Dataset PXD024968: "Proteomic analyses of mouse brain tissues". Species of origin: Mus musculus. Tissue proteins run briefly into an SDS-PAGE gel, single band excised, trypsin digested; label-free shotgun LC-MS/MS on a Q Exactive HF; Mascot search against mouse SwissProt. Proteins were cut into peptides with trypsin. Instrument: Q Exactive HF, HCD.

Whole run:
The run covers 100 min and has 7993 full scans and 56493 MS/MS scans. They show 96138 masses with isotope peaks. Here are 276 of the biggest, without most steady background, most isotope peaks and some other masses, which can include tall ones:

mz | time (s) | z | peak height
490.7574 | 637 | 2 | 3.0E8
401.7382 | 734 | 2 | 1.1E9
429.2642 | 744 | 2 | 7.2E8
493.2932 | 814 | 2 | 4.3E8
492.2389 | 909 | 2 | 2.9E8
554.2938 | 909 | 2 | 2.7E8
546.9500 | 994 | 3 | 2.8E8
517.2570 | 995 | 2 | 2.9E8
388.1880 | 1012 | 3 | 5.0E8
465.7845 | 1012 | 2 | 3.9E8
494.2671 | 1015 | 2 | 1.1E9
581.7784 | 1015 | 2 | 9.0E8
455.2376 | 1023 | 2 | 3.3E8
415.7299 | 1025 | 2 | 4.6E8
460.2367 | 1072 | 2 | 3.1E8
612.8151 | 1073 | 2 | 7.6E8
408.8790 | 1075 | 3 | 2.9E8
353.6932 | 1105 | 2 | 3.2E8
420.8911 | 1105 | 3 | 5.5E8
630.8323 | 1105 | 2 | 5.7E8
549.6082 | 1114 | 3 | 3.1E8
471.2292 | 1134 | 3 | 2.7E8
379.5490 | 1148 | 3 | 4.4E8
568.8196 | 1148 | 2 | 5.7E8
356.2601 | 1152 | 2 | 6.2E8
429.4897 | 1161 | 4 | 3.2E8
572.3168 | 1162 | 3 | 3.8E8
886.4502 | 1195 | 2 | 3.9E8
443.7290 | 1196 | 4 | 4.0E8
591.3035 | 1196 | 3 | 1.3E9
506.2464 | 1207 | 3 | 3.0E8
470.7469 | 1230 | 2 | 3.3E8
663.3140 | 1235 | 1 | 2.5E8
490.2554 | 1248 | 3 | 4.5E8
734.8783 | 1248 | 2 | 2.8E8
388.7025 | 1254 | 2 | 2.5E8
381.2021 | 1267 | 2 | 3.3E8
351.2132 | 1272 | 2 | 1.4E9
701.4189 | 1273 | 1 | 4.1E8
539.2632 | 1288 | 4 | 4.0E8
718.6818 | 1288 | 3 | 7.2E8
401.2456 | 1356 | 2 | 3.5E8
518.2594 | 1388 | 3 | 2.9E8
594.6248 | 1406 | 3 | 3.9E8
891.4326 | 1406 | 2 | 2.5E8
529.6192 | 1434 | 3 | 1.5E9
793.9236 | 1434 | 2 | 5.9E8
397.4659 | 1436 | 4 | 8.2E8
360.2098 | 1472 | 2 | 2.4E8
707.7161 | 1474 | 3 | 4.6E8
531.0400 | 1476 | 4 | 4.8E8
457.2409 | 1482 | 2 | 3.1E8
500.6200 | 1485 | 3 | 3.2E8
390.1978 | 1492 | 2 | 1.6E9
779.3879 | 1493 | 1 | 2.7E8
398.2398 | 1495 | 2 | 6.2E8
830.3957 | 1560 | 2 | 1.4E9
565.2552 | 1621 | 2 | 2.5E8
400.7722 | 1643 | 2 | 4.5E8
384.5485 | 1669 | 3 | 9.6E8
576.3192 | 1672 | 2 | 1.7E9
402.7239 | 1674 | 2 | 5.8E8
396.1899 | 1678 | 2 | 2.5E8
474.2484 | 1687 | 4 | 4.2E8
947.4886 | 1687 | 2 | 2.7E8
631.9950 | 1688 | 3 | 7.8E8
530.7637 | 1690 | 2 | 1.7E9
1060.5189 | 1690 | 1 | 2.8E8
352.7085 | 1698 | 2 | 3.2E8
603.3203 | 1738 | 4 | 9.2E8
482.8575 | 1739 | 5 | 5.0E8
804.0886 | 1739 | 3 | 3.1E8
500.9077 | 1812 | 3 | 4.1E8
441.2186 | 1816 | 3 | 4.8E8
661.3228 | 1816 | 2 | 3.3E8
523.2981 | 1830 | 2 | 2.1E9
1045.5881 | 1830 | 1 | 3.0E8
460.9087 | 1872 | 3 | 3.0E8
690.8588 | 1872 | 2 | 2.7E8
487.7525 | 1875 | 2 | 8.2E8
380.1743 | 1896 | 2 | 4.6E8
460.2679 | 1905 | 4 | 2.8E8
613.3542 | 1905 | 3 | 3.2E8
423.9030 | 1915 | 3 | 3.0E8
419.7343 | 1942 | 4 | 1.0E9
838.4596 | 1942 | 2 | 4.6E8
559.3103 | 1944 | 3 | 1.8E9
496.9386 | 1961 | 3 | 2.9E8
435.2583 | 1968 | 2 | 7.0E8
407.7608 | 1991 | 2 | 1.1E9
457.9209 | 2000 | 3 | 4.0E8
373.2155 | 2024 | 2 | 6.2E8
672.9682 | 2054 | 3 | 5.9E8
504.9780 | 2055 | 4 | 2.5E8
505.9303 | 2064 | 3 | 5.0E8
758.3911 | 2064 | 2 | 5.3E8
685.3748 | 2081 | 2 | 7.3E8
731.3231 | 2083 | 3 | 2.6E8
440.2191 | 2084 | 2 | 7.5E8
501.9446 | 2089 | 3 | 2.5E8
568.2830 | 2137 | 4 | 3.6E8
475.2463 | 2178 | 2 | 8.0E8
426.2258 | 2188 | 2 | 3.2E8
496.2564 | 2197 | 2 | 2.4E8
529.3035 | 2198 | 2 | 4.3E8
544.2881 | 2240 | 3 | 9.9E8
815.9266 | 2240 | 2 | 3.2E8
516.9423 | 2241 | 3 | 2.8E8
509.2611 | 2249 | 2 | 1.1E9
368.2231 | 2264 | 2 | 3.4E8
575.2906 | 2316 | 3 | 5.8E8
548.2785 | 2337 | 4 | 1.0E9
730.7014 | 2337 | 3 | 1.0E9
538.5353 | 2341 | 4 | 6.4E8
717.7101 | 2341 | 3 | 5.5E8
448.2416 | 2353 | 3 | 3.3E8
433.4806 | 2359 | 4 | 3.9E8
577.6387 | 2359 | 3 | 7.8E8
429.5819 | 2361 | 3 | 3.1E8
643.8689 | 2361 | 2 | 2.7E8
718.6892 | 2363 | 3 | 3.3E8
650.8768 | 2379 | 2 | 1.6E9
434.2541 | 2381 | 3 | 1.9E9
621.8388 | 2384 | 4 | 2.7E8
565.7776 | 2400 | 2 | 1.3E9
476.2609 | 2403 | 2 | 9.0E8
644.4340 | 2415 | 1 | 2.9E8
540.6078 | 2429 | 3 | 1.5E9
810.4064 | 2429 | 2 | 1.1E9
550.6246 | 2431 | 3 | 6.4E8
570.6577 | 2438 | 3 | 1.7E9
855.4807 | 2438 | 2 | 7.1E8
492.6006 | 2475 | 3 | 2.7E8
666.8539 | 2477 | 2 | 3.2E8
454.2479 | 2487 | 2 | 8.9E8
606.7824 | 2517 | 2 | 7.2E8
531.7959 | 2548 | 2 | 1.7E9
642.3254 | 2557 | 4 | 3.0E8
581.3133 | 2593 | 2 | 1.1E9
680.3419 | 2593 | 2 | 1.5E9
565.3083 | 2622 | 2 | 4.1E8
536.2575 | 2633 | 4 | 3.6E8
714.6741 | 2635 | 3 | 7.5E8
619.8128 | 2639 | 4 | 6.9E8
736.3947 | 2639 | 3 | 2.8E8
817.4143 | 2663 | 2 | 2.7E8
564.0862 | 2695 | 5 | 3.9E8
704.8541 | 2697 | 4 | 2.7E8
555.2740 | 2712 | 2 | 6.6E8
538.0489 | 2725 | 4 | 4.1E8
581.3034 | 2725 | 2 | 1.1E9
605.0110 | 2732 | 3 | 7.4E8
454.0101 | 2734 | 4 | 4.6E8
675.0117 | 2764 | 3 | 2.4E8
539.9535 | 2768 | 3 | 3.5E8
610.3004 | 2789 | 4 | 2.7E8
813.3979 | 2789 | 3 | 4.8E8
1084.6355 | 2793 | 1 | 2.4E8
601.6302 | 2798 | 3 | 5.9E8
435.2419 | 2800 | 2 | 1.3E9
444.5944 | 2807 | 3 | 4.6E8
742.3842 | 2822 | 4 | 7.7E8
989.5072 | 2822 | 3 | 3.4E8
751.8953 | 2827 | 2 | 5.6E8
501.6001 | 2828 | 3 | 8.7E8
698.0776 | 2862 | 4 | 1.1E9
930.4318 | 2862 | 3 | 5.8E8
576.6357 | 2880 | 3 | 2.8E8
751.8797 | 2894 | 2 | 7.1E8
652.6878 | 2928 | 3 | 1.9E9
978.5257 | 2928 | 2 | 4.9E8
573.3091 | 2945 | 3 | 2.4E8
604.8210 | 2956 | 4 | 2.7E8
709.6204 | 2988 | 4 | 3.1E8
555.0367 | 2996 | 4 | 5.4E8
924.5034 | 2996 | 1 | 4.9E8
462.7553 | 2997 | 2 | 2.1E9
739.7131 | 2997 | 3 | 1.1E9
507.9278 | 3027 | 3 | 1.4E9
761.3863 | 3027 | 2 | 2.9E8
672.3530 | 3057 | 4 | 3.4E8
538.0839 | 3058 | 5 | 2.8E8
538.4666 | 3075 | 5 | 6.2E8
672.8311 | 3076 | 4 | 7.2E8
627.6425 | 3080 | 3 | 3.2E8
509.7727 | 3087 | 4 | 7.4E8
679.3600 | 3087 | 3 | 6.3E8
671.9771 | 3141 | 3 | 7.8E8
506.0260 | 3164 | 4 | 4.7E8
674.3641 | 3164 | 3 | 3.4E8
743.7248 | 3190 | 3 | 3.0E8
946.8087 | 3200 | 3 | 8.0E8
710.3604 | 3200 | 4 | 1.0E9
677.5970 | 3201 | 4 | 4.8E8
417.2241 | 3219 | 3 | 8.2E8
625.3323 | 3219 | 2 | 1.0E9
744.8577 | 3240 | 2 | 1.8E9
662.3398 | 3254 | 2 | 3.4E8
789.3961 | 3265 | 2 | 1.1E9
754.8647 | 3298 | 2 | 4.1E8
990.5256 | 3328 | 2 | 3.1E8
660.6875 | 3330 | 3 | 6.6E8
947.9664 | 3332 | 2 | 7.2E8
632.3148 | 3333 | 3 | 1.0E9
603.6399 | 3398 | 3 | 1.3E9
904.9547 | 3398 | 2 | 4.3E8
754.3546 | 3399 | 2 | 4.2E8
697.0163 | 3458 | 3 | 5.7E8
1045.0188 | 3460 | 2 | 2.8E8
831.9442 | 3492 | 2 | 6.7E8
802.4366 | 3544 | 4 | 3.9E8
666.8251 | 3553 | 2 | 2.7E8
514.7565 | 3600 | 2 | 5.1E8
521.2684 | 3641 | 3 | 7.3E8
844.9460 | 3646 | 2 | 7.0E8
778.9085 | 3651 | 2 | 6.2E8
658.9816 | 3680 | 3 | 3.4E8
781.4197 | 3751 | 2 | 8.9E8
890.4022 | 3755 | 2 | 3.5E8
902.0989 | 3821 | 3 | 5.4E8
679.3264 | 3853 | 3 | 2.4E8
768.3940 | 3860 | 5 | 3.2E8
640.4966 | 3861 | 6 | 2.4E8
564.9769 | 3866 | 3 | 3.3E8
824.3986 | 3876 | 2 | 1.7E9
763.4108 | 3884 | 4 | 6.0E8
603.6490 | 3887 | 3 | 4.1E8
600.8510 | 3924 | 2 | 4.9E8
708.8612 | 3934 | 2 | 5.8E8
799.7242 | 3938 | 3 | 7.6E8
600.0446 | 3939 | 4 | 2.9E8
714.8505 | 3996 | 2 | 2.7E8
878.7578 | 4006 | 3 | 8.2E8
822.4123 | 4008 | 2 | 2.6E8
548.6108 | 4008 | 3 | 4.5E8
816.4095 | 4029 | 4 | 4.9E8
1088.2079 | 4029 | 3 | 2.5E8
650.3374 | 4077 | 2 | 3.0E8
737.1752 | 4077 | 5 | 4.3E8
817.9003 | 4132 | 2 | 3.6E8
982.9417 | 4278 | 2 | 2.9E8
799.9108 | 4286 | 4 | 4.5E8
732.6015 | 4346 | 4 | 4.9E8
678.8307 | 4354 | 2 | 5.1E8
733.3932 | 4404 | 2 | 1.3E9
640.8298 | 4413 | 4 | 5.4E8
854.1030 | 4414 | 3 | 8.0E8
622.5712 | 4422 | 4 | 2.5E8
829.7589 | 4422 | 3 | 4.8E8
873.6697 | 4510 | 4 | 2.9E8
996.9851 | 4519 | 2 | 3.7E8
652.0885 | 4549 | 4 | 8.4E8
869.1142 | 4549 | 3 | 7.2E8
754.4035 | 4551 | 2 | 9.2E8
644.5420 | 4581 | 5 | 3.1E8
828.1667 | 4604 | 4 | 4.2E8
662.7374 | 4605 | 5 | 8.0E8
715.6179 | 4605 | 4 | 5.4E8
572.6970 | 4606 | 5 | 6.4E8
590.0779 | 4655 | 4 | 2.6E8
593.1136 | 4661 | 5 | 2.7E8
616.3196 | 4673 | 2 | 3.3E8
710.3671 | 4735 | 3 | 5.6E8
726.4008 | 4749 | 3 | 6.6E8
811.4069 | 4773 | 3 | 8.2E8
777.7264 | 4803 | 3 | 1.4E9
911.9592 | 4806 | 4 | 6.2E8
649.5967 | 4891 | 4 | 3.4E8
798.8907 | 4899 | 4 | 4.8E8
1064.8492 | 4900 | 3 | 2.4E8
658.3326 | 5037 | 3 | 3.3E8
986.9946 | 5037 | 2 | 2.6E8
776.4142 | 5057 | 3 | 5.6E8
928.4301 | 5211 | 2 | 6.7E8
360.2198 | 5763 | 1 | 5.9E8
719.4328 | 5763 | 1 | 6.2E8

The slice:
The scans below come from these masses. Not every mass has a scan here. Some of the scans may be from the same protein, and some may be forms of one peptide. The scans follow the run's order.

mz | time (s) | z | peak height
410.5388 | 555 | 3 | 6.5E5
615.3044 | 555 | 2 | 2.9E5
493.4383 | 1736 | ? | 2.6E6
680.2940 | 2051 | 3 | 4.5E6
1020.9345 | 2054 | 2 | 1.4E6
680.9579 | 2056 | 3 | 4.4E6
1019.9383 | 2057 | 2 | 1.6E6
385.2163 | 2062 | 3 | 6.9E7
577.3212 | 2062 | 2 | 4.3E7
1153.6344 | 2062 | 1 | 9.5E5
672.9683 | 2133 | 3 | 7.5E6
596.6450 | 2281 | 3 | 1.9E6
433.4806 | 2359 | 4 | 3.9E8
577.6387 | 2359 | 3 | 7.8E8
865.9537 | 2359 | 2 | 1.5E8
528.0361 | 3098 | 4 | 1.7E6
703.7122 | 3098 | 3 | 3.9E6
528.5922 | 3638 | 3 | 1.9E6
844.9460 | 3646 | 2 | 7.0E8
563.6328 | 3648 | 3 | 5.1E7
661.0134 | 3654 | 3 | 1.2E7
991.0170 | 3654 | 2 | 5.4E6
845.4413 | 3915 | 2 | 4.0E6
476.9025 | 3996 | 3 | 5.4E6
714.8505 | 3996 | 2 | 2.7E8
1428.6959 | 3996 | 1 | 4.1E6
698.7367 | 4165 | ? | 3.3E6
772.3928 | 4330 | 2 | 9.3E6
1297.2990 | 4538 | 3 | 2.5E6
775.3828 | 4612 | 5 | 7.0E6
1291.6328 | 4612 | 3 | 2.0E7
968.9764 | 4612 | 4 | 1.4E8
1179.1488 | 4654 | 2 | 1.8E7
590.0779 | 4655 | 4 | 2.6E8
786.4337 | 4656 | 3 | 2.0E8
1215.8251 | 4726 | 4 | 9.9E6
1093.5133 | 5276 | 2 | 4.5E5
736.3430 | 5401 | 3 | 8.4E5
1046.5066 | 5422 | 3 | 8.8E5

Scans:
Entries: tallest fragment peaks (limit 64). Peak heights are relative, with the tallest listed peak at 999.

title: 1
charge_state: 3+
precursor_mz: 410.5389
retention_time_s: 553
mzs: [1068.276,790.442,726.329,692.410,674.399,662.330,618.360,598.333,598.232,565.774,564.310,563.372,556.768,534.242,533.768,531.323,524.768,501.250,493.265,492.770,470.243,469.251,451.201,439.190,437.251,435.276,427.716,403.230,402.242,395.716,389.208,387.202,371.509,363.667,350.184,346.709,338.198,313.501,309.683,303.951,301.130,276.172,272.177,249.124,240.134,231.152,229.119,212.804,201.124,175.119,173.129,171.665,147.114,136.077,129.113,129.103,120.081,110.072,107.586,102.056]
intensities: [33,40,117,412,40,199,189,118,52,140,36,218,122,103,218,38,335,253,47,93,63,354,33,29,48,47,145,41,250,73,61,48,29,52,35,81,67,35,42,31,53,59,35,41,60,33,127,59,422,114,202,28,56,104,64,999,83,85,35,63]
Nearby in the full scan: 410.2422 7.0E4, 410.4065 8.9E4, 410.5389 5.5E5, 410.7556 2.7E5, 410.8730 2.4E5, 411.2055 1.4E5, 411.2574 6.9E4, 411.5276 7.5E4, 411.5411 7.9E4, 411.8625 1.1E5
Assigned peaks: 175.119 is y(1), 451.201 is y(3), 598.232 is y(4), 726.329 is y(5), 363.667 is y(5) 2+, 427.716 is y(6) 2+, 501.250 is y(7) 2+, 565.774 is y(8) 2+, 229.119 is b(2), 387.202 is y(3)-CH4SO, 662.330 is y(5)-CH4SO, 395.716 is y(6)-CH4SO 2+, 469.251 is y(7)-CH4SO 2+, 556.768 is y(8)-H2O 2+, 201.124 is a(2), 389.208 is prec-CH4SO 3+, 102.056 is Imm-E, 120.081 is Imm-F, 129.113 is Imm-R
Proposed sequence: VEFKKM(ox)M(ox)ER (99%)
Source protein: Myosin-4 (Myh4, Q5SX39)

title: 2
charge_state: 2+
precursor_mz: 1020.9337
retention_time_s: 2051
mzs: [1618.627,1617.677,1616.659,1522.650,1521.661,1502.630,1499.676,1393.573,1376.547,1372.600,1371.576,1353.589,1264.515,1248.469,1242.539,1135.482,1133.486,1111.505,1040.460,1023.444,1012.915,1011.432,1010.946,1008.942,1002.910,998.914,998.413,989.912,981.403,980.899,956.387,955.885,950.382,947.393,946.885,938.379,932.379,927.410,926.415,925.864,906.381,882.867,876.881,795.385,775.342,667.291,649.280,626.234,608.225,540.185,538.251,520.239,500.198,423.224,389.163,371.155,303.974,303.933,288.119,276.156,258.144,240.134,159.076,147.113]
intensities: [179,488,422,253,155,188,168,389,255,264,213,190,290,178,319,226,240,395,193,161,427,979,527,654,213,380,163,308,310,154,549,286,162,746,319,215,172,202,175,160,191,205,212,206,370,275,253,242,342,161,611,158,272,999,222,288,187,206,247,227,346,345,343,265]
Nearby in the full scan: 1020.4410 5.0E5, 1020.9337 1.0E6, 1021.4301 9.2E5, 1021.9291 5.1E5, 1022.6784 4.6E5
Assigned peaks: 147.113 is y(1), 276.156 is y(2), 423.224 is y(3), 538.251 is y(4), 667.291 is y(5), 795.385 is y(6), 926.415 is y(7), 1040.460 is y(8), 1111.505 is y(9), 1242.539 is y(10), 1371.576 is y(11), 1499.676 is y(12), 159.076 is b(2), 288.119 is b(3), 389.163 is b(4), 1618.627 is b(14), 258.144 is y(2)-H2O, 520.239 is y(4)-H2O, 649.280 is y(5)-H2O, 1023.444 is y(8)-NH3, 1353.589 is y(11)-H2O, 371.155 is b(4)-H2O
Proposed sequence: SAETEKEMANMKEDFEK and an aluminium ion in place of three protons (+23.958 Da), position not fixed by the fragments (90%)
Source protein: Myosin-4 (Myh4, Q5SX39)

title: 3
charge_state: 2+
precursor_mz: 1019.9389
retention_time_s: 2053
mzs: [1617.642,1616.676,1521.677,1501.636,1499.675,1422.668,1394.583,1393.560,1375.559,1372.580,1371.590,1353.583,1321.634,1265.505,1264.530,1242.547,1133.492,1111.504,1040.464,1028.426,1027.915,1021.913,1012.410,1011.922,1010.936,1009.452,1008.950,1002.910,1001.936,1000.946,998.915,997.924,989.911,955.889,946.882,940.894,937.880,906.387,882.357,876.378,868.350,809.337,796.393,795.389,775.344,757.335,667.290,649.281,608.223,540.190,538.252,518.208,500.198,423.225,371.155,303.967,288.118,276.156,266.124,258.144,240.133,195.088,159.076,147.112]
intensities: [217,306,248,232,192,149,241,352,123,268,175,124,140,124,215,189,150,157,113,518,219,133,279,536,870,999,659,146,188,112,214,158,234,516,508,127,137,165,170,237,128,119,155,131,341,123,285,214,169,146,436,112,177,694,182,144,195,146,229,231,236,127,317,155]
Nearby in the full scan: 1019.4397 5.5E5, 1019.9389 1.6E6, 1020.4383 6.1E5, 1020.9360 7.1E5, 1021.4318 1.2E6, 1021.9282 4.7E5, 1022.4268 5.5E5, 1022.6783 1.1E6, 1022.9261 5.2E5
Assigned peaks: none
Proposed sequence: none found

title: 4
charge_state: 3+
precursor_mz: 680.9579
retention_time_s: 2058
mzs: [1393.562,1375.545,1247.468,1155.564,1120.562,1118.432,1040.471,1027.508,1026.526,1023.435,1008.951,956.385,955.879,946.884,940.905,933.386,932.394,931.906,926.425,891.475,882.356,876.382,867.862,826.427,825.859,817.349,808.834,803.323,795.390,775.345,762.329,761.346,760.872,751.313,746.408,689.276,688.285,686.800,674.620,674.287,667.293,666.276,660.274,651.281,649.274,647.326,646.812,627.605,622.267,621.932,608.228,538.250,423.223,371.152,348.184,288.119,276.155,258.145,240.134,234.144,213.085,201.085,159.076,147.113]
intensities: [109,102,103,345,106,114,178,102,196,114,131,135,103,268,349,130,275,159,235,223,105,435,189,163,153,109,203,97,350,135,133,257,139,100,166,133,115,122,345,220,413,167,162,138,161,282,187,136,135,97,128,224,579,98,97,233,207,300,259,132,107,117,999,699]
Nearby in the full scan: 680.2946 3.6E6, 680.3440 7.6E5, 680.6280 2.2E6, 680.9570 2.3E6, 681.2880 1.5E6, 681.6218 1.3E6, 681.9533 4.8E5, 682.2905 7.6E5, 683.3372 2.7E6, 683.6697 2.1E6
Same neutral mass and time as scan 2, whose b(3), y(2), y(3), y(4), y(5), y(6), y(7) and y(8) are here too. So this is probably the same peptide, though this scan can't settle it alone.
Assigned peaks: none
Proposed sequence: no confident match

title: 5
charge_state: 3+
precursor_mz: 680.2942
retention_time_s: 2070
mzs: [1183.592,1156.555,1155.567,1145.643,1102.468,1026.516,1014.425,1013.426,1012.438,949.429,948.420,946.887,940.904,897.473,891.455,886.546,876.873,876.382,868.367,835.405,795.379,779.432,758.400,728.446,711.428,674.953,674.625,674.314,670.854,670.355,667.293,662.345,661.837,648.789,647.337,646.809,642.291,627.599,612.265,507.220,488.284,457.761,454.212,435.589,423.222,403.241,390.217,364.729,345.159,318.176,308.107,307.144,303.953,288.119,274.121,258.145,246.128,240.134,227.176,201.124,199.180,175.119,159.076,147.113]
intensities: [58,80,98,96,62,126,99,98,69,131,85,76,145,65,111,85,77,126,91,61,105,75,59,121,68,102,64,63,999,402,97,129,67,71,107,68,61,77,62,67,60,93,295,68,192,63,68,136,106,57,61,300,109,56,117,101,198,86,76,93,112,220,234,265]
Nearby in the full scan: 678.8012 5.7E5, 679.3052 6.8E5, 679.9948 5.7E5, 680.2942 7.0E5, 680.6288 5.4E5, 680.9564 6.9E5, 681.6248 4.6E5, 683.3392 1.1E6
Assigned peaks: 147.113 is y(1), 423.222 is y(3), 667.293 is y(5), 876.382 is y(14) 2+, 940.904 is y(15) 2+, 159.076 is b(2), 288.119 is b(3), 946.887 is b(16) 2+, 258.145 is y(2)-H2O, 674.625 is prec-NH3 3+
Proposed sequence: SAETEKEMANMKEDFEK and a sodium ion in place of a proton (+21.982 Da), position not fixed by the fragments (40%)
Source protein: Myosin-4 (Myh4, Q5SX39), if the peptide is right

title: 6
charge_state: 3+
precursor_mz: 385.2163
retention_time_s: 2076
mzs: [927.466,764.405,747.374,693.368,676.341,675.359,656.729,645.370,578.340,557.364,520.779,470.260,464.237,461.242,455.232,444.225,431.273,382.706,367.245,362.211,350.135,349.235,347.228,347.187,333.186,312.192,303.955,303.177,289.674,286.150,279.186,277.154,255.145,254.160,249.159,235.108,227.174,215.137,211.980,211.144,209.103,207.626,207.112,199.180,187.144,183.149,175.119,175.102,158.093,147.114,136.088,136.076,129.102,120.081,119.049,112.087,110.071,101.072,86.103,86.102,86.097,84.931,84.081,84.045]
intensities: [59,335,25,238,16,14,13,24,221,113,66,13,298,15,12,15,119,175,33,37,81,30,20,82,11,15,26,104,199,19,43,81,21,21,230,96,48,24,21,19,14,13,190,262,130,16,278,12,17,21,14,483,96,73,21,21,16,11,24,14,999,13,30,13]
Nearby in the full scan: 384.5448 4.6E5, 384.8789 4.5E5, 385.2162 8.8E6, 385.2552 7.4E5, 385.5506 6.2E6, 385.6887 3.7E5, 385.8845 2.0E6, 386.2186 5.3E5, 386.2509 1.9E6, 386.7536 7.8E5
Assigned peaks: 175.119 is y(1), 303.177 is y(2), 431.273 is y(3), 578.340 is y(4), 289.674 is y(4) 2+, 693.368 is y(5), 347.187 is y(5) 2+, 764.405 is y(6), 382.706 is y(6) 2+, 927.466 is y(7), 464.237 is y(7) 2+, 520.779 is y(8) 2+, 227.174 is b(2), 158.093 is y(1)-NH3, 286.150 is y(2)-NH3, 207.626 is y(3)-NH3 2+, 675.359 is y(5)-H2O, 676.341 is y(5)-NH3, 747.374 is y(6)-NH3, 455.232 is y(7)-H2O 2+, 199.180 is a(2), 207.112 is int(YA-CO), 235.108 is int(YA), 249.159 is int(LY-CO), 277.154 is int(LY), 350.135 is int(YAD), 84.045 is Imm-Q-NH3, 84.081 is Imm-K-NH3, 86.097 is Imm-L/I, 101.072 is Imm-Q, 112.087 is Imm-R-NH3, 120.081 is Imm-F, 136.076 is Imm-Y
Proposed sequence: ILYADFKQR (99%)
Source protein: Myosin-4 (Myh4, Q5SX39) (or a close relative)

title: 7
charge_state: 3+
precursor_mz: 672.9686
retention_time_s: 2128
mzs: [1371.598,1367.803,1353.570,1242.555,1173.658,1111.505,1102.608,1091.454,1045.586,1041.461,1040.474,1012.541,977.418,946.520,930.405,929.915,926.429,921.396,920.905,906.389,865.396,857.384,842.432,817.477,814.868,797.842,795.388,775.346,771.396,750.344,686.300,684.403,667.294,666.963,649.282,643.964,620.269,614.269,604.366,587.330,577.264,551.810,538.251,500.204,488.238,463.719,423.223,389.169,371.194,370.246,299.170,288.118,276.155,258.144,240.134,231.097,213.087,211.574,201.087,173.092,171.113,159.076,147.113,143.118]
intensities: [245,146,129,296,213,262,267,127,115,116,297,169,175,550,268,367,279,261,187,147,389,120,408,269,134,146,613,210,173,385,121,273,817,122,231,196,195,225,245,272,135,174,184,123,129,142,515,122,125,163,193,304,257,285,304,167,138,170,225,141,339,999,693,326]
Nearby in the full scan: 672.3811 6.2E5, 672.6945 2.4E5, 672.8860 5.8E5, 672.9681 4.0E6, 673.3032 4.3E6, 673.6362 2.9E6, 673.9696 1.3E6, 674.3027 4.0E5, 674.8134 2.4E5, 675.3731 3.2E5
Relative to scan 2, the neutral mass is about 23.97 Da lighter. Shared peaks include scan 2's y(4), y(5), y(6), y(7), y(8), y(9), y(10) and y(11).
Assigned peaks: 147.113 is y(1), 276.155 is y(2), 423.223 is y(3), 538.251 is y(4), 667.294 is y(5), 795.388 is y(6), 926.429 is y(7), 463.719 is y(7) 2+, 1040.474 is y(8), 1111.505 is y(9), 1242.555 is y(10), 1371.598 is y(11), 686.300 is y(11) 2+, 750.344 is y(12) 2+, 814.868 is y(13) 2+, 865.396 is y(14) 2+, 577.264 is y(14) 3+, 929.915 is y(15) 2+, 159.076 is b(2), 288.118 is b(3), 389.169 is b(4), 775.346 is b(7), 906.389 is b(8), 977.418 is b(9), 797.842 is b(14) 2+, 258.144 is y(2)-H2O, 649.282 is y(5)-H2O, 1353.570 is y(11)-H2O, 920.905 is y(15)-H2O 2+, 921.396 is y(15)-NH3 2+, 500.204 is b(5)-H2O, 666.963 is prec-H2O 3+, 173.092 is int(AE-CO), 201.087 is int(AE), 213.087 is int(ET-H2O), 231.097 is int(ET), 488.238 is int(ETEK)
Proposed sequence: SAETEKEMANMKEDFEK (99%)
Source protein: Myosin-4 (Myh4, Q5SX39)
Further peaks fit a co-eluting peptide: GLAGVENVSELKK [z=2] - 171.113 is b(2), 299.170 is b(4), 604.366 is y(5), 817.477 is y(7), 946.520 is y(8), 1045.586 is y(9), 1102.608 is y(10)

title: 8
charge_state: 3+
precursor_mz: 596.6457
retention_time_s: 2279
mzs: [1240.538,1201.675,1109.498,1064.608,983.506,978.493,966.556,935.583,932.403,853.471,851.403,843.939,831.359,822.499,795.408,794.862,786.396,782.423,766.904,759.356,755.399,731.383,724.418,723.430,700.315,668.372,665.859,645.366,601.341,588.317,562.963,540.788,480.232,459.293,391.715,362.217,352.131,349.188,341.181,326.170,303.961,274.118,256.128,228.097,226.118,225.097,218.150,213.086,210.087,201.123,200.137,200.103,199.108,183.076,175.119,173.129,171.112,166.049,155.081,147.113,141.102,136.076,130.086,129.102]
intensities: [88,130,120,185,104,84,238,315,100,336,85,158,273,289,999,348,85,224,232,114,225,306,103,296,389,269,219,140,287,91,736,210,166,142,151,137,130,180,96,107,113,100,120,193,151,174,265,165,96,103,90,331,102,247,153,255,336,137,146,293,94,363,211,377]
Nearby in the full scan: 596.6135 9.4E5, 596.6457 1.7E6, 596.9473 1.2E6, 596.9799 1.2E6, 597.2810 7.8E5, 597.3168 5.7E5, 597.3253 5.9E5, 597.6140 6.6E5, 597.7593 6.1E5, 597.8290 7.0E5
Assigned peaks: 175.119 is y(1), 723.430 is y(5), 362.217 is y(5) 2+, 822.499 is y(6), 935.583 is y(7), 1064.608 is y(8), 1201.675 is y(9), 601.341 is y(9) 2+, 665.859 is y(10) 2+, 731.383 is y(11) 2+, 766.904 is y(12) 2+, 795.408 is y(13) 2+, 843.939 is y(14) 2+, 562.963 is y(14) 3+, 199.108 is b(2), 256.128 is b(3), 786.396 is y(13)-H2O 2+, 171.112 is a(2), 226.118 is int(PGA)
Proposed sequence: TPGAMEHELVLH(cam)QLR (70%)
Source protein: Myosin-4 (Myh4, Q5SX39) (or a close relative), if the peptide is right

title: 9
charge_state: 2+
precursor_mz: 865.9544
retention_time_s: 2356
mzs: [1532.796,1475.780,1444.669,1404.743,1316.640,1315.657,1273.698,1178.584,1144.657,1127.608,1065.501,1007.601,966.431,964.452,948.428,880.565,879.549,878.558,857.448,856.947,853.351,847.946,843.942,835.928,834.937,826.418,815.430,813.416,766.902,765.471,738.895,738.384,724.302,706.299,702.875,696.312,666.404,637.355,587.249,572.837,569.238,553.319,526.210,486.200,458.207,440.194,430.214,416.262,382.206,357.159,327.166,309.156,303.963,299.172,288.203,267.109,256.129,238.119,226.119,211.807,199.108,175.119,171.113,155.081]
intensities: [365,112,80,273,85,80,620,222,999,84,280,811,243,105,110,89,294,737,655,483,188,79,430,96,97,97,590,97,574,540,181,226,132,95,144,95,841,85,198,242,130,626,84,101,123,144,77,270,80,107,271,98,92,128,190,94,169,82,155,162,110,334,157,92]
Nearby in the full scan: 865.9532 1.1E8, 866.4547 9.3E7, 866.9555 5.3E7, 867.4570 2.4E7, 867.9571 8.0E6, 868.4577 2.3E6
Assigned peaks: 175.119 is y(1), 288.203 is y(2), 416.262 is y(3), 553.319 is y(4), 666.404 is y(5), 765.471 is y(6), 878.558 is y(7), 1007.601 is y(8), 1144.657 is y(9), 572.837 is y(9) 2+, 1273.698 is y(10), 637.355 is y(10) 2+, 1404.743 is y(11), 702.875 is y(11) 2+, 1475.780 is y(12), 738.384 is y(12) 2+, 1532.796 is y(13), 766.902 is y(13) 2+, 815.430 is y(14) 2+, 199.108 is b(2), 256.129 is b(3), 327.166 is b(4), 458.207 is b(5), 587.249 is b(6), 724.302 is b(7), 853.351 is b(8), 966.431 is b(9), 1065.501 is b(10), 1178.584 is b(11), 1315.657 is b(12), 238.119 is b(3)-H2O, 309.156 is b(4)-H2O, 440.194 is b(5)-H2O, 569.238 is b(6)-H2O, 706.299 is b(7)-H2O, 948.428 is b(9)-H2O, 171.113 is a(2), 299.172 is a(4), 430.214 is a(5), 696.312 is a(7), 856.947 is prec-H2O 2+, 857.448 is prec-NH3 2+, 155.081 is int(PG), 226.119 is int(PGA), 267.109 is int(EH), 357.159 is int(PGAM), 486.200 is int(PGAME)
Proposed sequence: TPGAMEHELVLHQLR (99%)
Source protein: Myosin-4 (Myh4, Q5SX39) (or a close relative)

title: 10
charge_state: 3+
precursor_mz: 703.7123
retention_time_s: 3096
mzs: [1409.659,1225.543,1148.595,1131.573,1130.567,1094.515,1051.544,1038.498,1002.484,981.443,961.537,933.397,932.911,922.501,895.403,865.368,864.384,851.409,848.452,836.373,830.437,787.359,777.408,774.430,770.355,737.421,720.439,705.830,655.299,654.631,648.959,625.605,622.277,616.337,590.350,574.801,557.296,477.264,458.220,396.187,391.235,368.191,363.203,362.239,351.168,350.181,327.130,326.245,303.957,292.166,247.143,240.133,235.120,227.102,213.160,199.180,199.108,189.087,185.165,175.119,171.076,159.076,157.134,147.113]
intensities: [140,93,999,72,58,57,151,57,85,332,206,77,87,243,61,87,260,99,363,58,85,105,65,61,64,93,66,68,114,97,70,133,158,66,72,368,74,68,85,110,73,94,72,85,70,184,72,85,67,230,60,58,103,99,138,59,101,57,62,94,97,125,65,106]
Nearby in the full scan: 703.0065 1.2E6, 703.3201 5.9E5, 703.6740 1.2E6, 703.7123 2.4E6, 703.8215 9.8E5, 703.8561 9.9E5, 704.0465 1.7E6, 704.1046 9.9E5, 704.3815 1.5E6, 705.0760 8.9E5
Assigned peaks: 147.113 is y(1), 362.239 is y(3), 477.264 is y(4), 590.350 is y(5), 737.421 is y(6), 922.501 is y(8), 1051.544 is y(9), 1148.595 is y(10), 574.801 is y(10) 2+, 292.166 is b(2), 391.235 is b(3), 777.408 is b(7), 848.452 is b(8), 961.537 is b(9), 1131.573 is y(10)-NH3, 830.437 is b(8)-H2O, 159.076 is int(AS), 185.165 is int(VL-CO), 199.108 is int(PE-CO), 213.160 is int(VL), 227.102 is int(PE)
Proposed sequence: YKVLN(deam)ASAIPEGQFIDSKK (95%)
Source protein: Myosin-4 (Myh4, Q5SX39) (or a close relative)

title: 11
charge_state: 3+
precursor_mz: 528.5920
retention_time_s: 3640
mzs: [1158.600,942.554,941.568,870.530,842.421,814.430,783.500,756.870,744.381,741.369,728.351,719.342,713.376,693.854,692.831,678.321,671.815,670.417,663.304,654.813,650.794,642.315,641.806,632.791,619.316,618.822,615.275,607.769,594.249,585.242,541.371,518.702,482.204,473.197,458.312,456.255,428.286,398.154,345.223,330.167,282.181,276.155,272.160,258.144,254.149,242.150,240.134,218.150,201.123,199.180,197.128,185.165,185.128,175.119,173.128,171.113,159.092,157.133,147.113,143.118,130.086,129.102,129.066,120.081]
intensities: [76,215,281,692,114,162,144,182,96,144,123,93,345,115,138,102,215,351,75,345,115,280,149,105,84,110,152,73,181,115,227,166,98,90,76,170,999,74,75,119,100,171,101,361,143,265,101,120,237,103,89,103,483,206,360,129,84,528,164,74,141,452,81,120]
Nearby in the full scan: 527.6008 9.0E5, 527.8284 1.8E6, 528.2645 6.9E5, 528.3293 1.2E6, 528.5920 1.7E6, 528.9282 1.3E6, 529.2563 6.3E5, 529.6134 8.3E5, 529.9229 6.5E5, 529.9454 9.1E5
Assigned peaks: 147.113 is y(1), 276.155 is y(2), 678.321 is y(5), 615.275 is y(10) 2+, 671.815 is y(11) 2+, 728.351 is y(12) 2+, 756.870 is y(13) 2+, 129.066 is b(2), 242.150 is b(3), 654.813 is b(12) 2+, 719.342 is b(13) 2+, 129.102 is y(1)-H2O, 130.086 is y(1)-NH3, 258.144 is y(2)-H2O, 663.304 is y(11)-NH3 2+, 254.149 is int(LGT-H2O), 272.160 is int(LGT)
Proposed sequence: AGLLGTLEEMRDEK, carrying a sodium ion in place of a proton (+21.982 Da) at an undetermined site (90%)
Source protein: Myosin-4 (Myh4, Q5SX39)

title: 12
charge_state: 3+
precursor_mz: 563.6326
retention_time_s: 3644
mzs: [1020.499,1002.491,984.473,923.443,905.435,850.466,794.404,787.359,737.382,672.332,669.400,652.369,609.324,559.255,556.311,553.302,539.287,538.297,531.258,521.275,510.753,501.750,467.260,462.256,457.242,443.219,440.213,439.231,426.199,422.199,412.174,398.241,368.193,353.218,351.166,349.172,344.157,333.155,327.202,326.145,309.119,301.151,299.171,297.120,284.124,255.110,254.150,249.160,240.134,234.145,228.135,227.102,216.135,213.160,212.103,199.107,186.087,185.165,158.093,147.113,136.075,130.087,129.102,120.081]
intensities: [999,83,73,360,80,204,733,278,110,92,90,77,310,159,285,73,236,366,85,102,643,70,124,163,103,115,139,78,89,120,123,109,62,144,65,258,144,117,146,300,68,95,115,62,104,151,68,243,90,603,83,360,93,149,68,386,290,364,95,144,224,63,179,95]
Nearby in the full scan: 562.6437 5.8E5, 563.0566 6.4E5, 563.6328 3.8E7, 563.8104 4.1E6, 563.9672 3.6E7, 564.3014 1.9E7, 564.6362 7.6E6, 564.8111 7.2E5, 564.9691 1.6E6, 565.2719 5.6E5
Assigned peaks: 147.113 is y(1), 234.145 is y(2), 349.172 is y(3), 462.256 is y(4), 609.324 is y(5), 737.382 is y(6), 794.404 is y(7), 923.443 is y(8), 1020.499 is y(9), 510.753 is y(9) 2+, 213.160 is b(2), 327.202 is b(3), 398.241 is b(4), 556.311 is b(6), 129.102 is y(1)-H2O, 130.087 is y(1)-NH3, 216.135 is y(2)-H2O, 905.435 is y(8)-H2O, 1002.491 is y(9)-H2O, 501.750 is y(9)-H2O 2+, 467.260 is b(5)-H2O, 538.297 is b(6)-H2O, 539.287 is b(6)-NH3, 652.369 is b(7)-NH3, 185.165 is a(2), 158.093 is int(NA-CO), 186.087 is int(NA), 199.107 is int(PE-CO), 227.102 is int(PE), 228.135 is int(LN), 284.124 is int(PEG), 299.171 is int(LNA), 333.155 is int(GQF), 344.157 is int(NASA), 559.255 is int(PEGQF), 672.332 is int(PEGQFI), 120.081 is Imm-F
Proposed sequence: VLNASAIPEGQFIDSK (99%)
Source protein: Myosin-4 (Myh4, Q5SX39) (or a close relative)

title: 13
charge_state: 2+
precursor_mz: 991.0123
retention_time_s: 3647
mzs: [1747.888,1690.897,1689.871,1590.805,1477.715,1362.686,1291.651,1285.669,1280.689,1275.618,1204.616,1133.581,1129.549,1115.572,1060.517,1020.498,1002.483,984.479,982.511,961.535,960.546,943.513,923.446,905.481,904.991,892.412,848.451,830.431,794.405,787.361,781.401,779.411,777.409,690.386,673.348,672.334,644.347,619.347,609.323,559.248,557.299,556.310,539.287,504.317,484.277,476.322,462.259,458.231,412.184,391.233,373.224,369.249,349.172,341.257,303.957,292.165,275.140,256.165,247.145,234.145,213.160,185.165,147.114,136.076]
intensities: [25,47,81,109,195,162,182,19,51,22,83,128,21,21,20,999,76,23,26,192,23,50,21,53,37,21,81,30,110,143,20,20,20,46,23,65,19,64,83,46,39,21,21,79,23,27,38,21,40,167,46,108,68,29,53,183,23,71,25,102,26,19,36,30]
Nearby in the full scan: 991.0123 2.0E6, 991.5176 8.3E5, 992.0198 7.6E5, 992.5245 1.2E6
Against scan 10, the neutral mass is about 128.11 Da lighter. The peaks in common include that scan's b(2), b(3), b(7), b(8), b(9) and y(1). Shifted by that mass: scan 10's y(6) to 609.323 (y(5) here), y(8) to 794.405 (y(7) here), y(9) to 923.446 (y(8) here), y(10) to 1020.498 (y(9) here).
Assigned peaks: 147.114 is y(1), 234.145 is y(2), 349.172 is y(3), 462.259 is y(4), 609.323 is y(5), 794.405 is y(7), 923.446 is y(8), 1020.498 is y(9), 1133.581 is y(10), 1204.616 is y(11), 1291.651 is y(12), 1362.686 is y(13), 1477.715 is y(14), 1590.805 is y(15), 1689.871 is y(16), 292.165 is b(2), 391.233 is b(3), 504.317 is b(4), 619.347 is b(5), 690.386 is b(6), 777.409 is b(7), 848.451 is b(8), 961.535 is b(9), 1747.888 is b(16), 1002.483 is y(9)-H2O, 1115.572 is y(10)-H2O, 275.140 is b(2)-NH3, 373.224 is b(3)-H2O, 476.322 is a(4), 982.511 is prec-NH3 2+, 185.165 is int(VL-CO), 213.160 is int(VL), 341.257 is int(KVL), 412.184 is int(PEGQ), 559.248 is int(PEGQF), 672.334 is int(PEGQFI), 136.076 is Imm-Y
Proposed sequence: YKVLN(deam)ASAIPEGQFIDSK (99%)
Source protein: Myosin-4 (Myh4, Q5SX39) (or a close relative)

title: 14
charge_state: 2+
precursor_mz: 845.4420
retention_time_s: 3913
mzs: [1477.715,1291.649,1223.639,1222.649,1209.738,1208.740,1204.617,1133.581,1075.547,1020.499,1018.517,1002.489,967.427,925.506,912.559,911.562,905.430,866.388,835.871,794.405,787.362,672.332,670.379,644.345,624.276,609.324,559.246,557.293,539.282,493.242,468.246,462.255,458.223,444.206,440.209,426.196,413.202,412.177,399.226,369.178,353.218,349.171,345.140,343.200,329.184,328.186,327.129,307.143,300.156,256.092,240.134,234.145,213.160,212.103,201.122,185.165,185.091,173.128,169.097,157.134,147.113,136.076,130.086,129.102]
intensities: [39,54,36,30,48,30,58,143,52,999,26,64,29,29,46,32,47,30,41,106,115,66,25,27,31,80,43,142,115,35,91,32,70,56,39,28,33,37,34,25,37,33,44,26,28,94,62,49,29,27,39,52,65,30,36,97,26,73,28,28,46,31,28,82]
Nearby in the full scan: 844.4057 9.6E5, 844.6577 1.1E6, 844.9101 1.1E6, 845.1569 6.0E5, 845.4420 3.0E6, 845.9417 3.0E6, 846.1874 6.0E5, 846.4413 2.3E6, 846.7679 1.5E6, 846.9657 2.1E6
Compared with scan 12, the neutral mass is about 0.99 Da heavier. Recurring here: that scan's b(2), y(1), y(2), y(3), y(4), y(5), y(7) and y(9). Moved by the same mass: that scan's b(3) to 328.186, b(4) to 399.226, b(6) to 557.293.
Assigned peaks: 147.113 is y(1), 234.145 is y(2), 349.171 is y(3), 462.255 is y(4), 609.324 is y(5), 794.405 is y(7), 1020.499 is y(9), 1133.581 is y(10), 1204.617 is y(11), 1291.649 is y(12), 1477.715 is y(14), 213.160 is b(2), 328.186 is b(3), 399.226 is b(4), 557.293 is b(6), 670.379 is b(7), 129.102 is y(1)-H2O, 130.086 is y(1)-NH3, 905.430 is y(8)-H2O, 1002.489 is y(9)-H2O, 468.246 is b(5)-H2O, 539.282 is b(6)-H2O, 185.165 is a(2), 300.156 is int(LN(deam)A), 343.200 is int(ASAI), 345.140 is int(N(deam)ASA), 672.332 is int(PEGQFI)
Proposed sequence: VLN(deam)ASAIPEGQFIDSK (99%)
Source protein: Myosin-4 (Myh4, Q5SX39) (or a close relative)

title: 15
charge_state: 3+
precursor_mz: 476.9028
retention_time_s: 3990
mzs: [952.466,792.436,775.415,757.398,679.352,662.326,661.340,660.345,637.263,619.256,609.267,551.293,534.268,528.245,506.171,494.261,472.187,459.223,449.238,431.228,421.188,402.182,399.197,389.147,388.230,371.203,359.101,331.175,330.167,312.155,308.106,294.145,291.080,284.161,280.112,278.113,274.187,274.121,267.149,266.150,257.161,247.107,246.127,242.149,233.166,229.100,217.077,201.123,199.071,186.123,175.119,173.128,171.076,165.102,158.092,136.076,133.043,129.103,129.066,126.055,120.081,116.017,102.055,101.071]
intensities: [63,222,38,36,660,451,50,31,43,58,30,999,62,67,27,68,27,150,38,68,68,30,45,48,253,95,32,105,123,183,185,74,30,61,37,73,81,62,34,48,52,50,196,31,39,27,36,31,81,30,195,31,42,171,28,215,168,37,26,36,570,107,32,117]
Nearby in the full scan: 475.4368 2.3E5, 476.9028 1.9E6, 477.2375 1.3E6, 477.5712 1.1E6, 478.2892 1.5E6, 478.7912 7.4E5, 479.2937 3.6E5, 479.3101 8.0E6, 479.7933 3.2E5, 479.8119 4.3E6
Assigned peaks: 175.119 is y(1), 274.187 is y(2), 388.230 is y(3), 551.293 is y(4), 679.352 is y(5), 792.436 is y(6), 952.466 is y(7), 330.167 is b(3), 637.263 is b(5), 158.092 is y(1)-NH3, 257.161 is y(2)-NH3, 371.203 is y(3)-NH3, 534.268 is y(4)-NH3, 662.326 is y(5)-NH3, 775.415 is y(6)-NH3, 199.071 is b(2)-H2O, 312.155 is b(3)-H2O, 459.223 is b(4)-H2O, 619.256 is b(5)-H2O, 102.055 is a(1), 609.267 is a(5), 173.128 is int(SI-CO), 201.123 is int(SI), 242.149 is int(IQ), 246.127 is int(C(cam)I-CO), 274.121 is int(C(cam)I), 278.113 is int(YN), 280.112 is int(FC(cam)-CO), 308.106 is int(FC(cam)), 402.182 is int(C(cam)IQ), 421.188 is int(IFC(cam)), 101.071 is Imm-Q, 120.081 is Imm-F, 133.043 is Imm-C(cam), 136.076 is Imm-Y
Proposed sequence: ESIFC(cam)IQYNVR (99%)
Source protein: Myosin-4 (Myh4, Q5SX39) (or a close relative)

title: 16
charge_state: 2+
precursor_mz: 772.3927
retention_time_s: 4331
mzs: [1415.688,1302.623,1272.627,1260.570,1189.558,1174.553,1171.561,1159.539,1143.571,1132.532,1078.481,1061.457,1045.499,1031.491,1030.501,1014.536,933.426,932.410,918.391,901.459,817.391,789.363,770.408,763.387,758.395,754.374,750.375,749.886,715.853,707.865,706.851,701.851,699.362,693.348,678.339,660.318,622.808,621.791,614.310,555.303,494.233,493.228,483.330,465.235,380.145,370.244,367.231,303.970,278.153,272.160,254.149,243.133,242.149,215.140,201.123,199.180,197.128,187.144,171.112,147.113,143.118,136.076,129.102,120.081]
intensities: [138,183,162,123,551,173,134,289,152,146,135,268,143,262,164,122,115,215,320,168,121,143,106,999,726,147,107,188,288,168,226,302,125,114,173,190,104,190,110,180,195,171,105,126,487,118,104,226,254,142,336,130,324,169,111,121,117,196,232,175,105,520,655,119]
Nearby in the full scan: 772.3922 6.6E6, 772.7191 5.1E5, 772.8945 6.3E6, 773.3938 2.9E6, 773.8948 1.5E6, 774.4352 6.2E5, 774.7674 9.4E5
Assigned peaks: 147.113 is y(1), 660.318 is y(5), 789.363 is y(6), 918.391 is y(7), 1031.491 is y(8), 1132.532 is y(9), 1189.558 is y(10), 1302.623 is y(11), 242.149 is b(3), 129.102 is y(1)-H2O, 1171.561 is y(10)-H2O, 699.362 is y(12)-H2O 2+, 763.387 is prec-H2O 2+, 254.149 is int(LGT-H2O), 272.160 is int(LGT)
Proposed sequence: AGLLGTLEEMRDE(-h2o)K (30%); alternatively AGLLGTLEEMRD(-h2o)EK (25%)
Localization is not certain.
Source protein: Myosin-4 (Myh4, Q5SX39), if the peptide is right

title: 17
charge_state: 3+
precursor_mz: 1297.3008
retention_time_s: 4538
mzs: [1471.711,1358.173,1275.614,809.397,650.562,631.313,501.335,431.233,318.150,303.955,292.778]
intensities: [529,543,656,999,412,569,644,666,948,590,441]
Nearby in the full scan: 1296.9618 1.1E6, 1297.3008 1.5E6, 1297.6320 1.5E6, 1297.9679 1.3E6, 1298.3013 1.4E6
Assigned peaks: 501.335 is y(4), 631.313 is y(10) 2+, 809.397 is y(14) 2+, 1471.711 is y(26) 2+, 318.150 is b(3), 431.233 is b(4)
Proposed sequence: M(ox)VALMQEKNDLQLQVQAEADGLADAEERC(cam)DQLIK at M+1 (60%)
Source protein: Myosin-4 (Myh4, Q5SX39), if the peptide is right

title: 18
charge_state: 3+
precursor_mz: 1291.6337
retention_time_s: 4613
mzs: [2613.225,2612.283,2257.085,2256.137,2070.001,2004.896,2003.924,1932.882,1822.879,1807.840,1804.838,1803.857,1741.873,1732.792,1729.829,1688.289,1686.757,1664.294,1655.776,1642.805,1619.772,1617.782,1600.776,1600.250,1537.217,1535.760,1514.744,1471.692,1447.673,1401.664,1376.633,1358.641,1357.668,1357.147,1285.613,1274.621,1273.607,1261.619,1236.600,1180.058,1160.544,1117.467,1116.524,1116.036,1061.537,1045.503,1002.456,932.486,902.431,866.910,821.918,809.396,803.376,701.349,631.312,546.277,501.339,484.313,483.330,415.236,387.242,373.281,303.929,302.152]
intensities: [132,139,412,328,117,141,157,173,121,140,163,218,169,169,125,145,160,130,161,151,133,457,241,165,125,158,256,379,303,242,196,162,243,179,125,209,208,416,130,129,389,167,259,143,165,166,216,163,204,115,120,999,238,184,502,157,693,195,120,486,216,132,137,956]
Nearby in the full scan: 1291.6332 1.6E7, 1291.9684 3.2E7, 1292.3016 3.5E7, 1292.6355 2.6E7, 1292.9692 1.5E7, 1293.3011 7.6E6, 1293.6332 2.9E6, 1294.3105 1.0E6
Assigned peaks: 373.281 is y(3), 501.339 is y(4), 932.486 is y(7), 1061.537 is y(8), 1261.619 is y(10), 631.312 is y(10) 2+, 1376.633 is y(11), 1447.673 is y(12), 1617.782 is y(14), 809.396 is y(14) 2+, 1732.792 is y(15), 866.910 is y(15) 2+, 1803.857 is y(16), 902.431 is y(16) 2+, 1932.882 is y(17), 2003.924 is y(18), 1002.456 is y(18) 2+, 1116.036 is y(20) 2+, 1180.058 is y(21) 2+, 1236.600 is y(22) 2+, 1471.692 is y(26) 2+, 1535.760 is y(27) 2+, 1600.250 is y(28) 2+, 1664.294 is y(29) 2+, 1729.829 is y(30) 2+, 302.152 is b(3), 415.236 is b(4), 546.277 is b(5), 803.376 is b(7), 1045.503 is b(9), 1160.544 is b(10), 1273.607 is b(11), 1401.664 is b(12), 701.349 is b(12) 2+, 1514.744 is b(13), 1642.805 is b(14), 821.918 is b(14) 2+, 1741.873 is b(15), 2070.001 is b(18), 2256.137 is b(20), 2612.283 is b(24), 1686.757 is b(30) 2+, 483.330 is y(4)-H2O, 484.313 is y(4)-NH3, 1358.641 is y(11)-H2O, 1600.776 is y(14)-NH3, 1655.776 is y(29)-NH3 2+, 387.242 is a(4), 1285.613 is prec-H2O 3+, 1274.621 is b(11) iso1
Proposed sequence: MVALMQEKNDLQLQVQAEADGLADAEERC(cam)DQLIK (99%)
Source protein: Myosin-4 (Myh4, Q5SX39)

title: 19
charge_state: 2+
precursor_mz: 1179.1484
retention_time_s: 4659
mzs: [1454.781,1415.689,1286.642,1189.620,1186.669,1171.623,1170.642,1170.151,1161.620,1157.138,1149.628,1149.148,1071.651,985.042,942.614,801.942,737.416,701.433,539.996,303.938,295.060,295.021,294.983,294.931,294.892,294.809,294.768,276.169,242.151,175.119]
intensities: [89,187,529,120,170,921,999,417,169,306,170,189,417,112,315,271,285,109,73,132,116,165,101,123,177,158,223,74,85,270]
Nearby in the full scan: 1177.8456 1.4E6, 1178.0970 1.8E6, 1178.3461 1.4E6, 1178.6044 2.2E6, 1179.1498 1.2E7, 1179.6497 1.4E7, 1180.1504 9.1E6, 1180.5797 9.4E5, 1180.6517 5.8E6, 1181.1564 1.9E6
Assigned peaks: 175.119 is y(1), 276.169 is y(2), 701.433 is y(6), 942.614 is y(8), 1071.651 is y(9), 1186.669 is y(10), 737.416 is y(12) 2+, 801.942 is y(13) 2+, 242.151 is b(3), 1171.623 is b(11), 1286.642 is b(12), 1415.689 is b(13), 985.042 is b(18) 2+, 1170.151 is prec-H2O 2+, 1170.642 is prec-NH3 2+
Proposed sequence: AGLLGTLEEMRDEKLAQLITR (99%)
Source protein: Myosin-4 (Myh4, Q5SX39)

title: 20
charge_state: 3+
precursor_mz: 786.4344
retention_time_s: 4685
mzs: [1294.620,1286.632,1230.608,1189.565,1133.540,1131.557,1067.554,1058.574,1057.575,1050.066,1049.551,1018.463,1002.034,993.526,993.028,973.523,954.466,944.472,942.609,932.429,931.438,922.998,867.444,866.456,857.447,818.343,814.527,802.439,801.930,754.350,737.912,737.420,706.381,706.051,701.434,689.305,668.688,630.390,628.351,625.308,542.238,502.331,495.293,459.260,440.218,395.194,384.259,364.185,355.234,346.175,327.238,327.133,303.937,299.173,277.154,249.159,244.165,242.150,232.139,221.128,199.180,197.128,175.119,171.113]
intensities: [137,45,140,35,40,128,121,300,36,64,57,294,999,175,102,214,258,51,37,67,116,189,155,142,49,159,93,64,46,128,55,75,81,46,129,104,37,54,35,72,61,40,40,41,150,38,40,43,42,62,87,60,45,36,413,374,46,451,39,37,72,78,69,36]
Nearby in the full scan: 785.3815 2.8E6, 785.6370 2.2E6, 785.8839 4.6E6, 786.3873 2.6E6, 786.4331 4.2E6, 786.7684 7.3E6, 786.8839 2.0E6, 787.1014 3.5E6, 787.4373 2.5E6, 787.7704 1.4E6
The same neutral mass as scan 19, at another charge and at about the same time. Shared peaks include that scan's b(3), b(12), y(1), y(6), y(8), y(12) 2+ and y(13) 2+.
Assigned peaks: 175.119 is y(1), 502.331 is y(4), 630.390 is y(5), 701.434 is y(6), 942.609 is y(8), 737.420 is y(12) 2+, 801.930 is y(13) 2+, 866.456 is y(14) 2+, 922.998 is y(15) 2+, 973.523 is y(16) 2+, 1002.034 is y(17) 2+, 1058.574 is y(18) 2+, 706.051 is y(18) 3+, 242.150 is b(3), 355.234 is b(4), 1286.632 is b(12), 857.447 is y(14)-H2O 2+, 993.028 is y(17)-H2O 2+, 993.526 is y(17)-NH3 2+, 1050.066 is y(18)-NH3 2+, 495.293 is b(6)-H2O, 327.238 is a(4), 171.113 is int(GL), 706.381 is y(18) 3+ iso1, 802.439 is y(13) 2+ iso1
Proposed sequence: AGLLGTLEEMRDEKLAQLITR (99%)
Source protein: Myosin-4 (Myh4, Q5SX39)

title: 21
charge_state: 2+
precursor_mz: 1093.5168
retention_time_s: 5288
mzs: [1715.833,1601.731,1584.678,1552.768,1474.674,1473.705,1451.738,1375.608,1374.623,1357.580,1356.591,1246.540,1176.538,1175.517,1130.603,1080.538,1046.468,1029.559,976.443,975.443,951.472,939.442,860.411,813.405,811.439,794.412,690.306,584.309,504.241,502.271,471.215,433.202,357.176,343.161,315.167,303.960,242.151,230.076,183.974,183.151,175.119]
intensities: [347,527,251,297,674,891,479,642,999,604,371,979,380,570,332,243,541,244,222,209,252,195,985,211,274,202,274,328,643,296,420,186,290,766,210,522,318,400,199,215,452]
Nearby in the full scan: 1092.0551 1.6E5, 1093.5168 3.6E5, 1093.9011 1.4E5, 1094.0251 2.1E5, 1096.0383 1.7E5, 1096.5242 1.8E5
Assigned peaks: 175.119 is y(1), 433.202 is y(3), 504.241 is y(4), 690.306 is y(6), 860.411 is y(8), 975.443 is y(9), 1046.468 is y(10), 1175.517 is y(11), 1246.540 is y(12), 1374.623 is y(13), 1473.705 is y(14), 1601.731 is y(15), 230.076 is b(2), 343.161 is b(3), 471.215 is b(4), 584.309 is b(5), 811.439 is b(7), 1356.591 is y(13)-H2O, 1357.580 is y(13)-NH3, 794.412 is b(7)-NH3, 315.167 is a(3), 242.151 is int(LQ), 357.176 is int(DLQ), 976.443 is y(9) iso1
Proposed sequence: NDLQLQVQAEADGLADAEER at M+1 (85%)
Source protein: Myosin-4 (Myh4, Q5SX39)

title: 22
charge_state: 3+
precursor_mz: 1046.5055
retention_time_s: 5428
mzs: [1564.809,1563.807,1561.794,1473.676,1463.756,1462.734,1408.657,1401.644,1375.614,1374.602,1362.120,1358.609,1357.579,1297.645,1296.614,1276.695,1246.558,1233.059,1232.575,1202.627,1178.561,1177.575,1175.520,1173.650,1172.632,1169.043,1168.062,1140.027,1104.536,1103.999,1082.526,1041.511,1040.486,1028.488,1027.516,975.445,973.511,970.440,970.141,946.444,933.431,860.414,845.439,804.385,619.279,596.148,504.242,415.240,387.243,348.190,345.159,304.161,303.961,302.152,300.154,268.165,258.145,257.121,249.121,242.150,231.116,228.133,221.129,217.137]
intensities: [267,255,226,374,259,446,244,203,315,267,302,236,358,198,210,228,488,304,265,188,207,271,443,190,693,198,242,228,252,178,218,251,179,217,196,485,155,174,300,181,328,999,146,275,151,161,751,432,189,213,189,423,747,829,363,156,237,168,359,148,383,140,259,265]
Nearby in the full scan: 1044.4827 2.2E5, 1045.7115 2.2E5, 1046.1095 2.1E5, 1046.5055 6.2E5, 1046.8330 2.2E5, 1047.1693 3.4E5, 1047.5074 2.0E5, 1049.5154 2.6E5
Relative to scan 18, this peptide measures about 735.38 Da lighter. The peaks in common include scan 18's b(3) and b(4). Moved by the same mass, divided by the ion's charge: that scan's y(26) 2+ to 1103.999 (y(20) 2+ here), y(28) 2+ to 1232.575 (y(22) 2+ here), y(29) 2+ to 1296.614 (y(23) 2+ here), y(30) 2+ to 1362.120 (y(24) 2+ here).
Assigned peaks: 304.161 is y(2), 504.242 is y(4), 619.279 is y(5), 860.414 is y(8), 975.445 is y(9), 1175.520 is y(11), 1246.558 is y(12), 1374.602 is y(13), 1473.676 is y(14), 1103.999 is y(20) 2+, 1232.575 is y(22) 2+, 1296.614 is y(23) 2+, 1362.120 is y(24) 2+, 231.116 is b(2), 302.152 is b(3), 415.240 is b(4), 1168.062 is b(21) 2+, 1357.579 is y(13)-NH3, 1027.516 is b(9)-H2O, 1028.488 is b(9)-NH3, 1408.657 is b(26)-H2O 2+, 387.243 is a(4), 1040.486 is prec-H2O 3+, 228.133 is int(QV), 242.150 is int(LQ), 258.145 is int(EK), 300.154 is int(LAD), 1375.614 is y(13) iso1
Proposed sequence: MVALMQEKNDLQLQVQAEADGLADAEER, carrying a sodium ion in place of a proton (+21.982 Da) at an undetermined site (90%)
Source protein: Myosin-4 (Myh4, Q5SX39)

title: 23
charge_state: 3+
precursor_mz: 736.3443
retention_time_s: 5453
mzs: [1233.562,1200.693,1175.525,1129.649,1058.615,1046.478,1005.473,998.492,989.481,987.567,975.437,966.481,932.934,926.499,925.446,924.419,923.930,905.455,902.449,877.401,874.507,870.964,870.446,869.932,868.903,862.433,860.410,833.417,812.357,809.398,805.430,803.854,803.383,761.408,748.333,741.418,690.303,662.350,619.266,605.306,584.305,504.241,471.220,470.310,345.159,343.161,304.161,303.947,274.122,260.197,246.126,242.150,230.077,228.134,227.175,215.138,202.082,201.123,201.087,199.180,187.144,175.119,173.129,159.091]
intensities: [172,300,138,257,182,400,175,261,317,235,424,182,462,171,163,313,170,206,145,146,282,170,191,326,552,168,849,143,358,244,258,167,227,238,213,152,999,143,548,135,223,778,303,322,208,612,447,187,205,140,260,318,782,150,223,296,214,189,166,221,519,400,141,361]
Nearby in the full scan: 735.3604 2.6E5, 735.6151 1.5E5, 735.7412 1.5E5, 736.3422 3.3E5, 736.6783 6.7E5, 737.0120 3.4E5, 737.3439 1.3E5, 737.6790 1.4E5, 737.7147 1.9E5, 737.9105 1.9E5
Assigned peaks: none
Proposed sequence: unassigned

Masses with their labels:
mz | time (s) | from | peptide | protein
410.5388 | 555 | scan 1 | VEFKKM(ox)M(ox)ER | Myh4
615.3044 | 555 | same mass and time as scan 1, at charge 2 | VEFKKM(ox)M(ox)ER | Myh4
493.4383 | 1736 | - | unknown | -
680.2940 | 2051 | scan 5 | SAETEKEMANMKEDFEK, carrying a sodium ion in place of a proton (+21.982 Da) at an undetermined site (only a guess) | Myh4, if the peptide is right
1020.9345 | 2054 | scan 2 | SAETEKEMANMKEDFEK + an aluminium ion in place of three protons (+23.958 Da) (site open) | Myh4
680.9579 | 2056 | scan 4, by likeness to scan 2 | SAETEKEMANMKEDFEK + an aluminium ion in place of three protons (+23.958 Da) (site open) | Myh4
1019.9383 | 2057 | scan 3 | unknown | -
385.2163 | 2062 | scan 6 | ILYADFKQR | Myh4 (or a close relative)
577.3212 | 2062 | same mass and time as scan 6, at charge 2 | ILYADFKQR | Myh4 (or a close relative)
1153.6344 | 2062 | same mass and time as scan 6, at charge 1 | ILYADFKQR | Myh4 (or a close relative)
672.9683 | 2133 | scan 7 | SAETEKEMANMKEDFEK | Myh4
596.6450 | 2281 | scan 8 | TPGAMEHELVLH(cam)QLR (uncertain) | Myh4 (or a close relative), if the peptide is right
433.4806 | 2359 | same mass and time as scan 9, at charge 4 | TPGAMEHELVLHQLR | Myh4 (or a close relative)
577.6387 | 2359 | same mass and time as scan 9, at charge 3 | TPGAMEHELVLHQLR | Myh4 (or a close relative)
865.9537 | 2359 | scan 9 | TPGAMEHELVLHQLR | Myh4 (or a close relative)
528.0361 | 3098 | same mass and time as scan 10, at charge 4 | YKVLN(deam)ASAIPEGQFIDSKK | Myh4 (or a close relative)
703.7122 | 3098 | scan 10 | YKVLN(deam)ASAIPEGQFIDSKK | Myh4 (or a close relative)
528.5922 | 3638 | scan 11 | AGLLGTLEEMRDEK, carrying a sodium ion in place of a proton (+21.982 Da) at an undetermined site | Myh4
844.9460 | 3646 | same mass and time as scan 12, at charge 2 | VLNASAIPEGQFIDSK | Myh4 (or a close relative)
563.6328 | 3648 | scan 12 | VLNASAIPEGQFIDSK | Myh4 (or a close relative)
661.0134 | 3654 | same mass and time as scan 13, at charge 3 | YKVLN(deam)ASAIPEGQFIDSK | Myh4 (or a close relative)
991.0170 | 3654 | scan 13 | YKVLN(deam)ASAIPEGQFIDSK | Myh4 (or a close relative)
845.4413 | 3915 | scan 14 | VLN(deam)ASAIPEGQFIDSK | Myh4 (or a close relative)
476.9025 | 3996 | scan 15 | ESIFC(cam)IQYNVR | Myh4 (or a close relative)
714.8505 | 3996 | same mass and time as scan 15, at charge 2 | ESIFC(cam)IQYNVR | Myh4 (or a close relative)
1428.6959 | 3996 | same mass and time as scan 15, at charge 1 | ESIFC(cam)IQYNVR | Myh4 (or a close relative)
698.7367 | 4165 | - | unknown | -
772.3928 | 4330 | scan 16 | AGLLGTLEEMRDE(-h2o)K (only a guess) | Myh4, if the peptide is right
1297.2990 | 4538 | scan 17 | M(ox)VALMQEKNDLQLQVQAEADGLADAEERC(cam)DQLIK at M+1 (uncertain) | Myh4, if the peptide is right
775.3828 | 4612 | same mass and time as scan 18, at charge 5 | MVALMQEKNDLQLQVQAEADGLADAEERC(cam)DQLIK | Myh4
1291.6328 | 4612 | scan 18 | MVALMQEKNDLQLQVQAEADGLADAEERC(cam)DQLIK | Myh4
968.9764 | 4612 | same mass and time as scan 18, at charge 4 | MVALMQEKNDLQLQVQAEADGLADAEERC(cam)DQLIK | Myh4
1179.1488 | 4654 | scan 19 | AGLLGTLEEMRDEKLAQLITR | Myh4
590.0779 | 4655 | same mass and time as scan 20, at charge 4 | AGLLGTLEEMRDEKLAQLITR | Myh4
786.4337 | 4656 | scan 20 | AGLLGTLEEMRDEKLAQLITR | Myh4
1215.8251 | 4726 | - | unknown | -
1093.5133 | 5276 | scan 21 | NDLQLQVQAEADGLADAEER at M+1 | Myh4
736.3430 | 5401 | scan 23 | unknown | -
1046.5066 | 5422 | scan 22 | MVALMQEKNDLQLQVQAEADGLADAEER + a sodium ion in place of a proton (+21.982 Da) (site open) | Myh4

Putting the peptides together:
- Scans 1, 2, 6, 7, 9, 10, 11, 12, 13, 14, 15, 18, 19, 20, 21 and 22: 13 peptides of Myosin-4 (Myh4, Q5SX39). These scans cover residues 684-698, 717-744, 771-791, 803-811, 813-823, 846-862 and 881-914 of its 1939 residues. 6 of the peptides could also come from a close relative. Scans 5, 8, 16 and 17 may belong here too.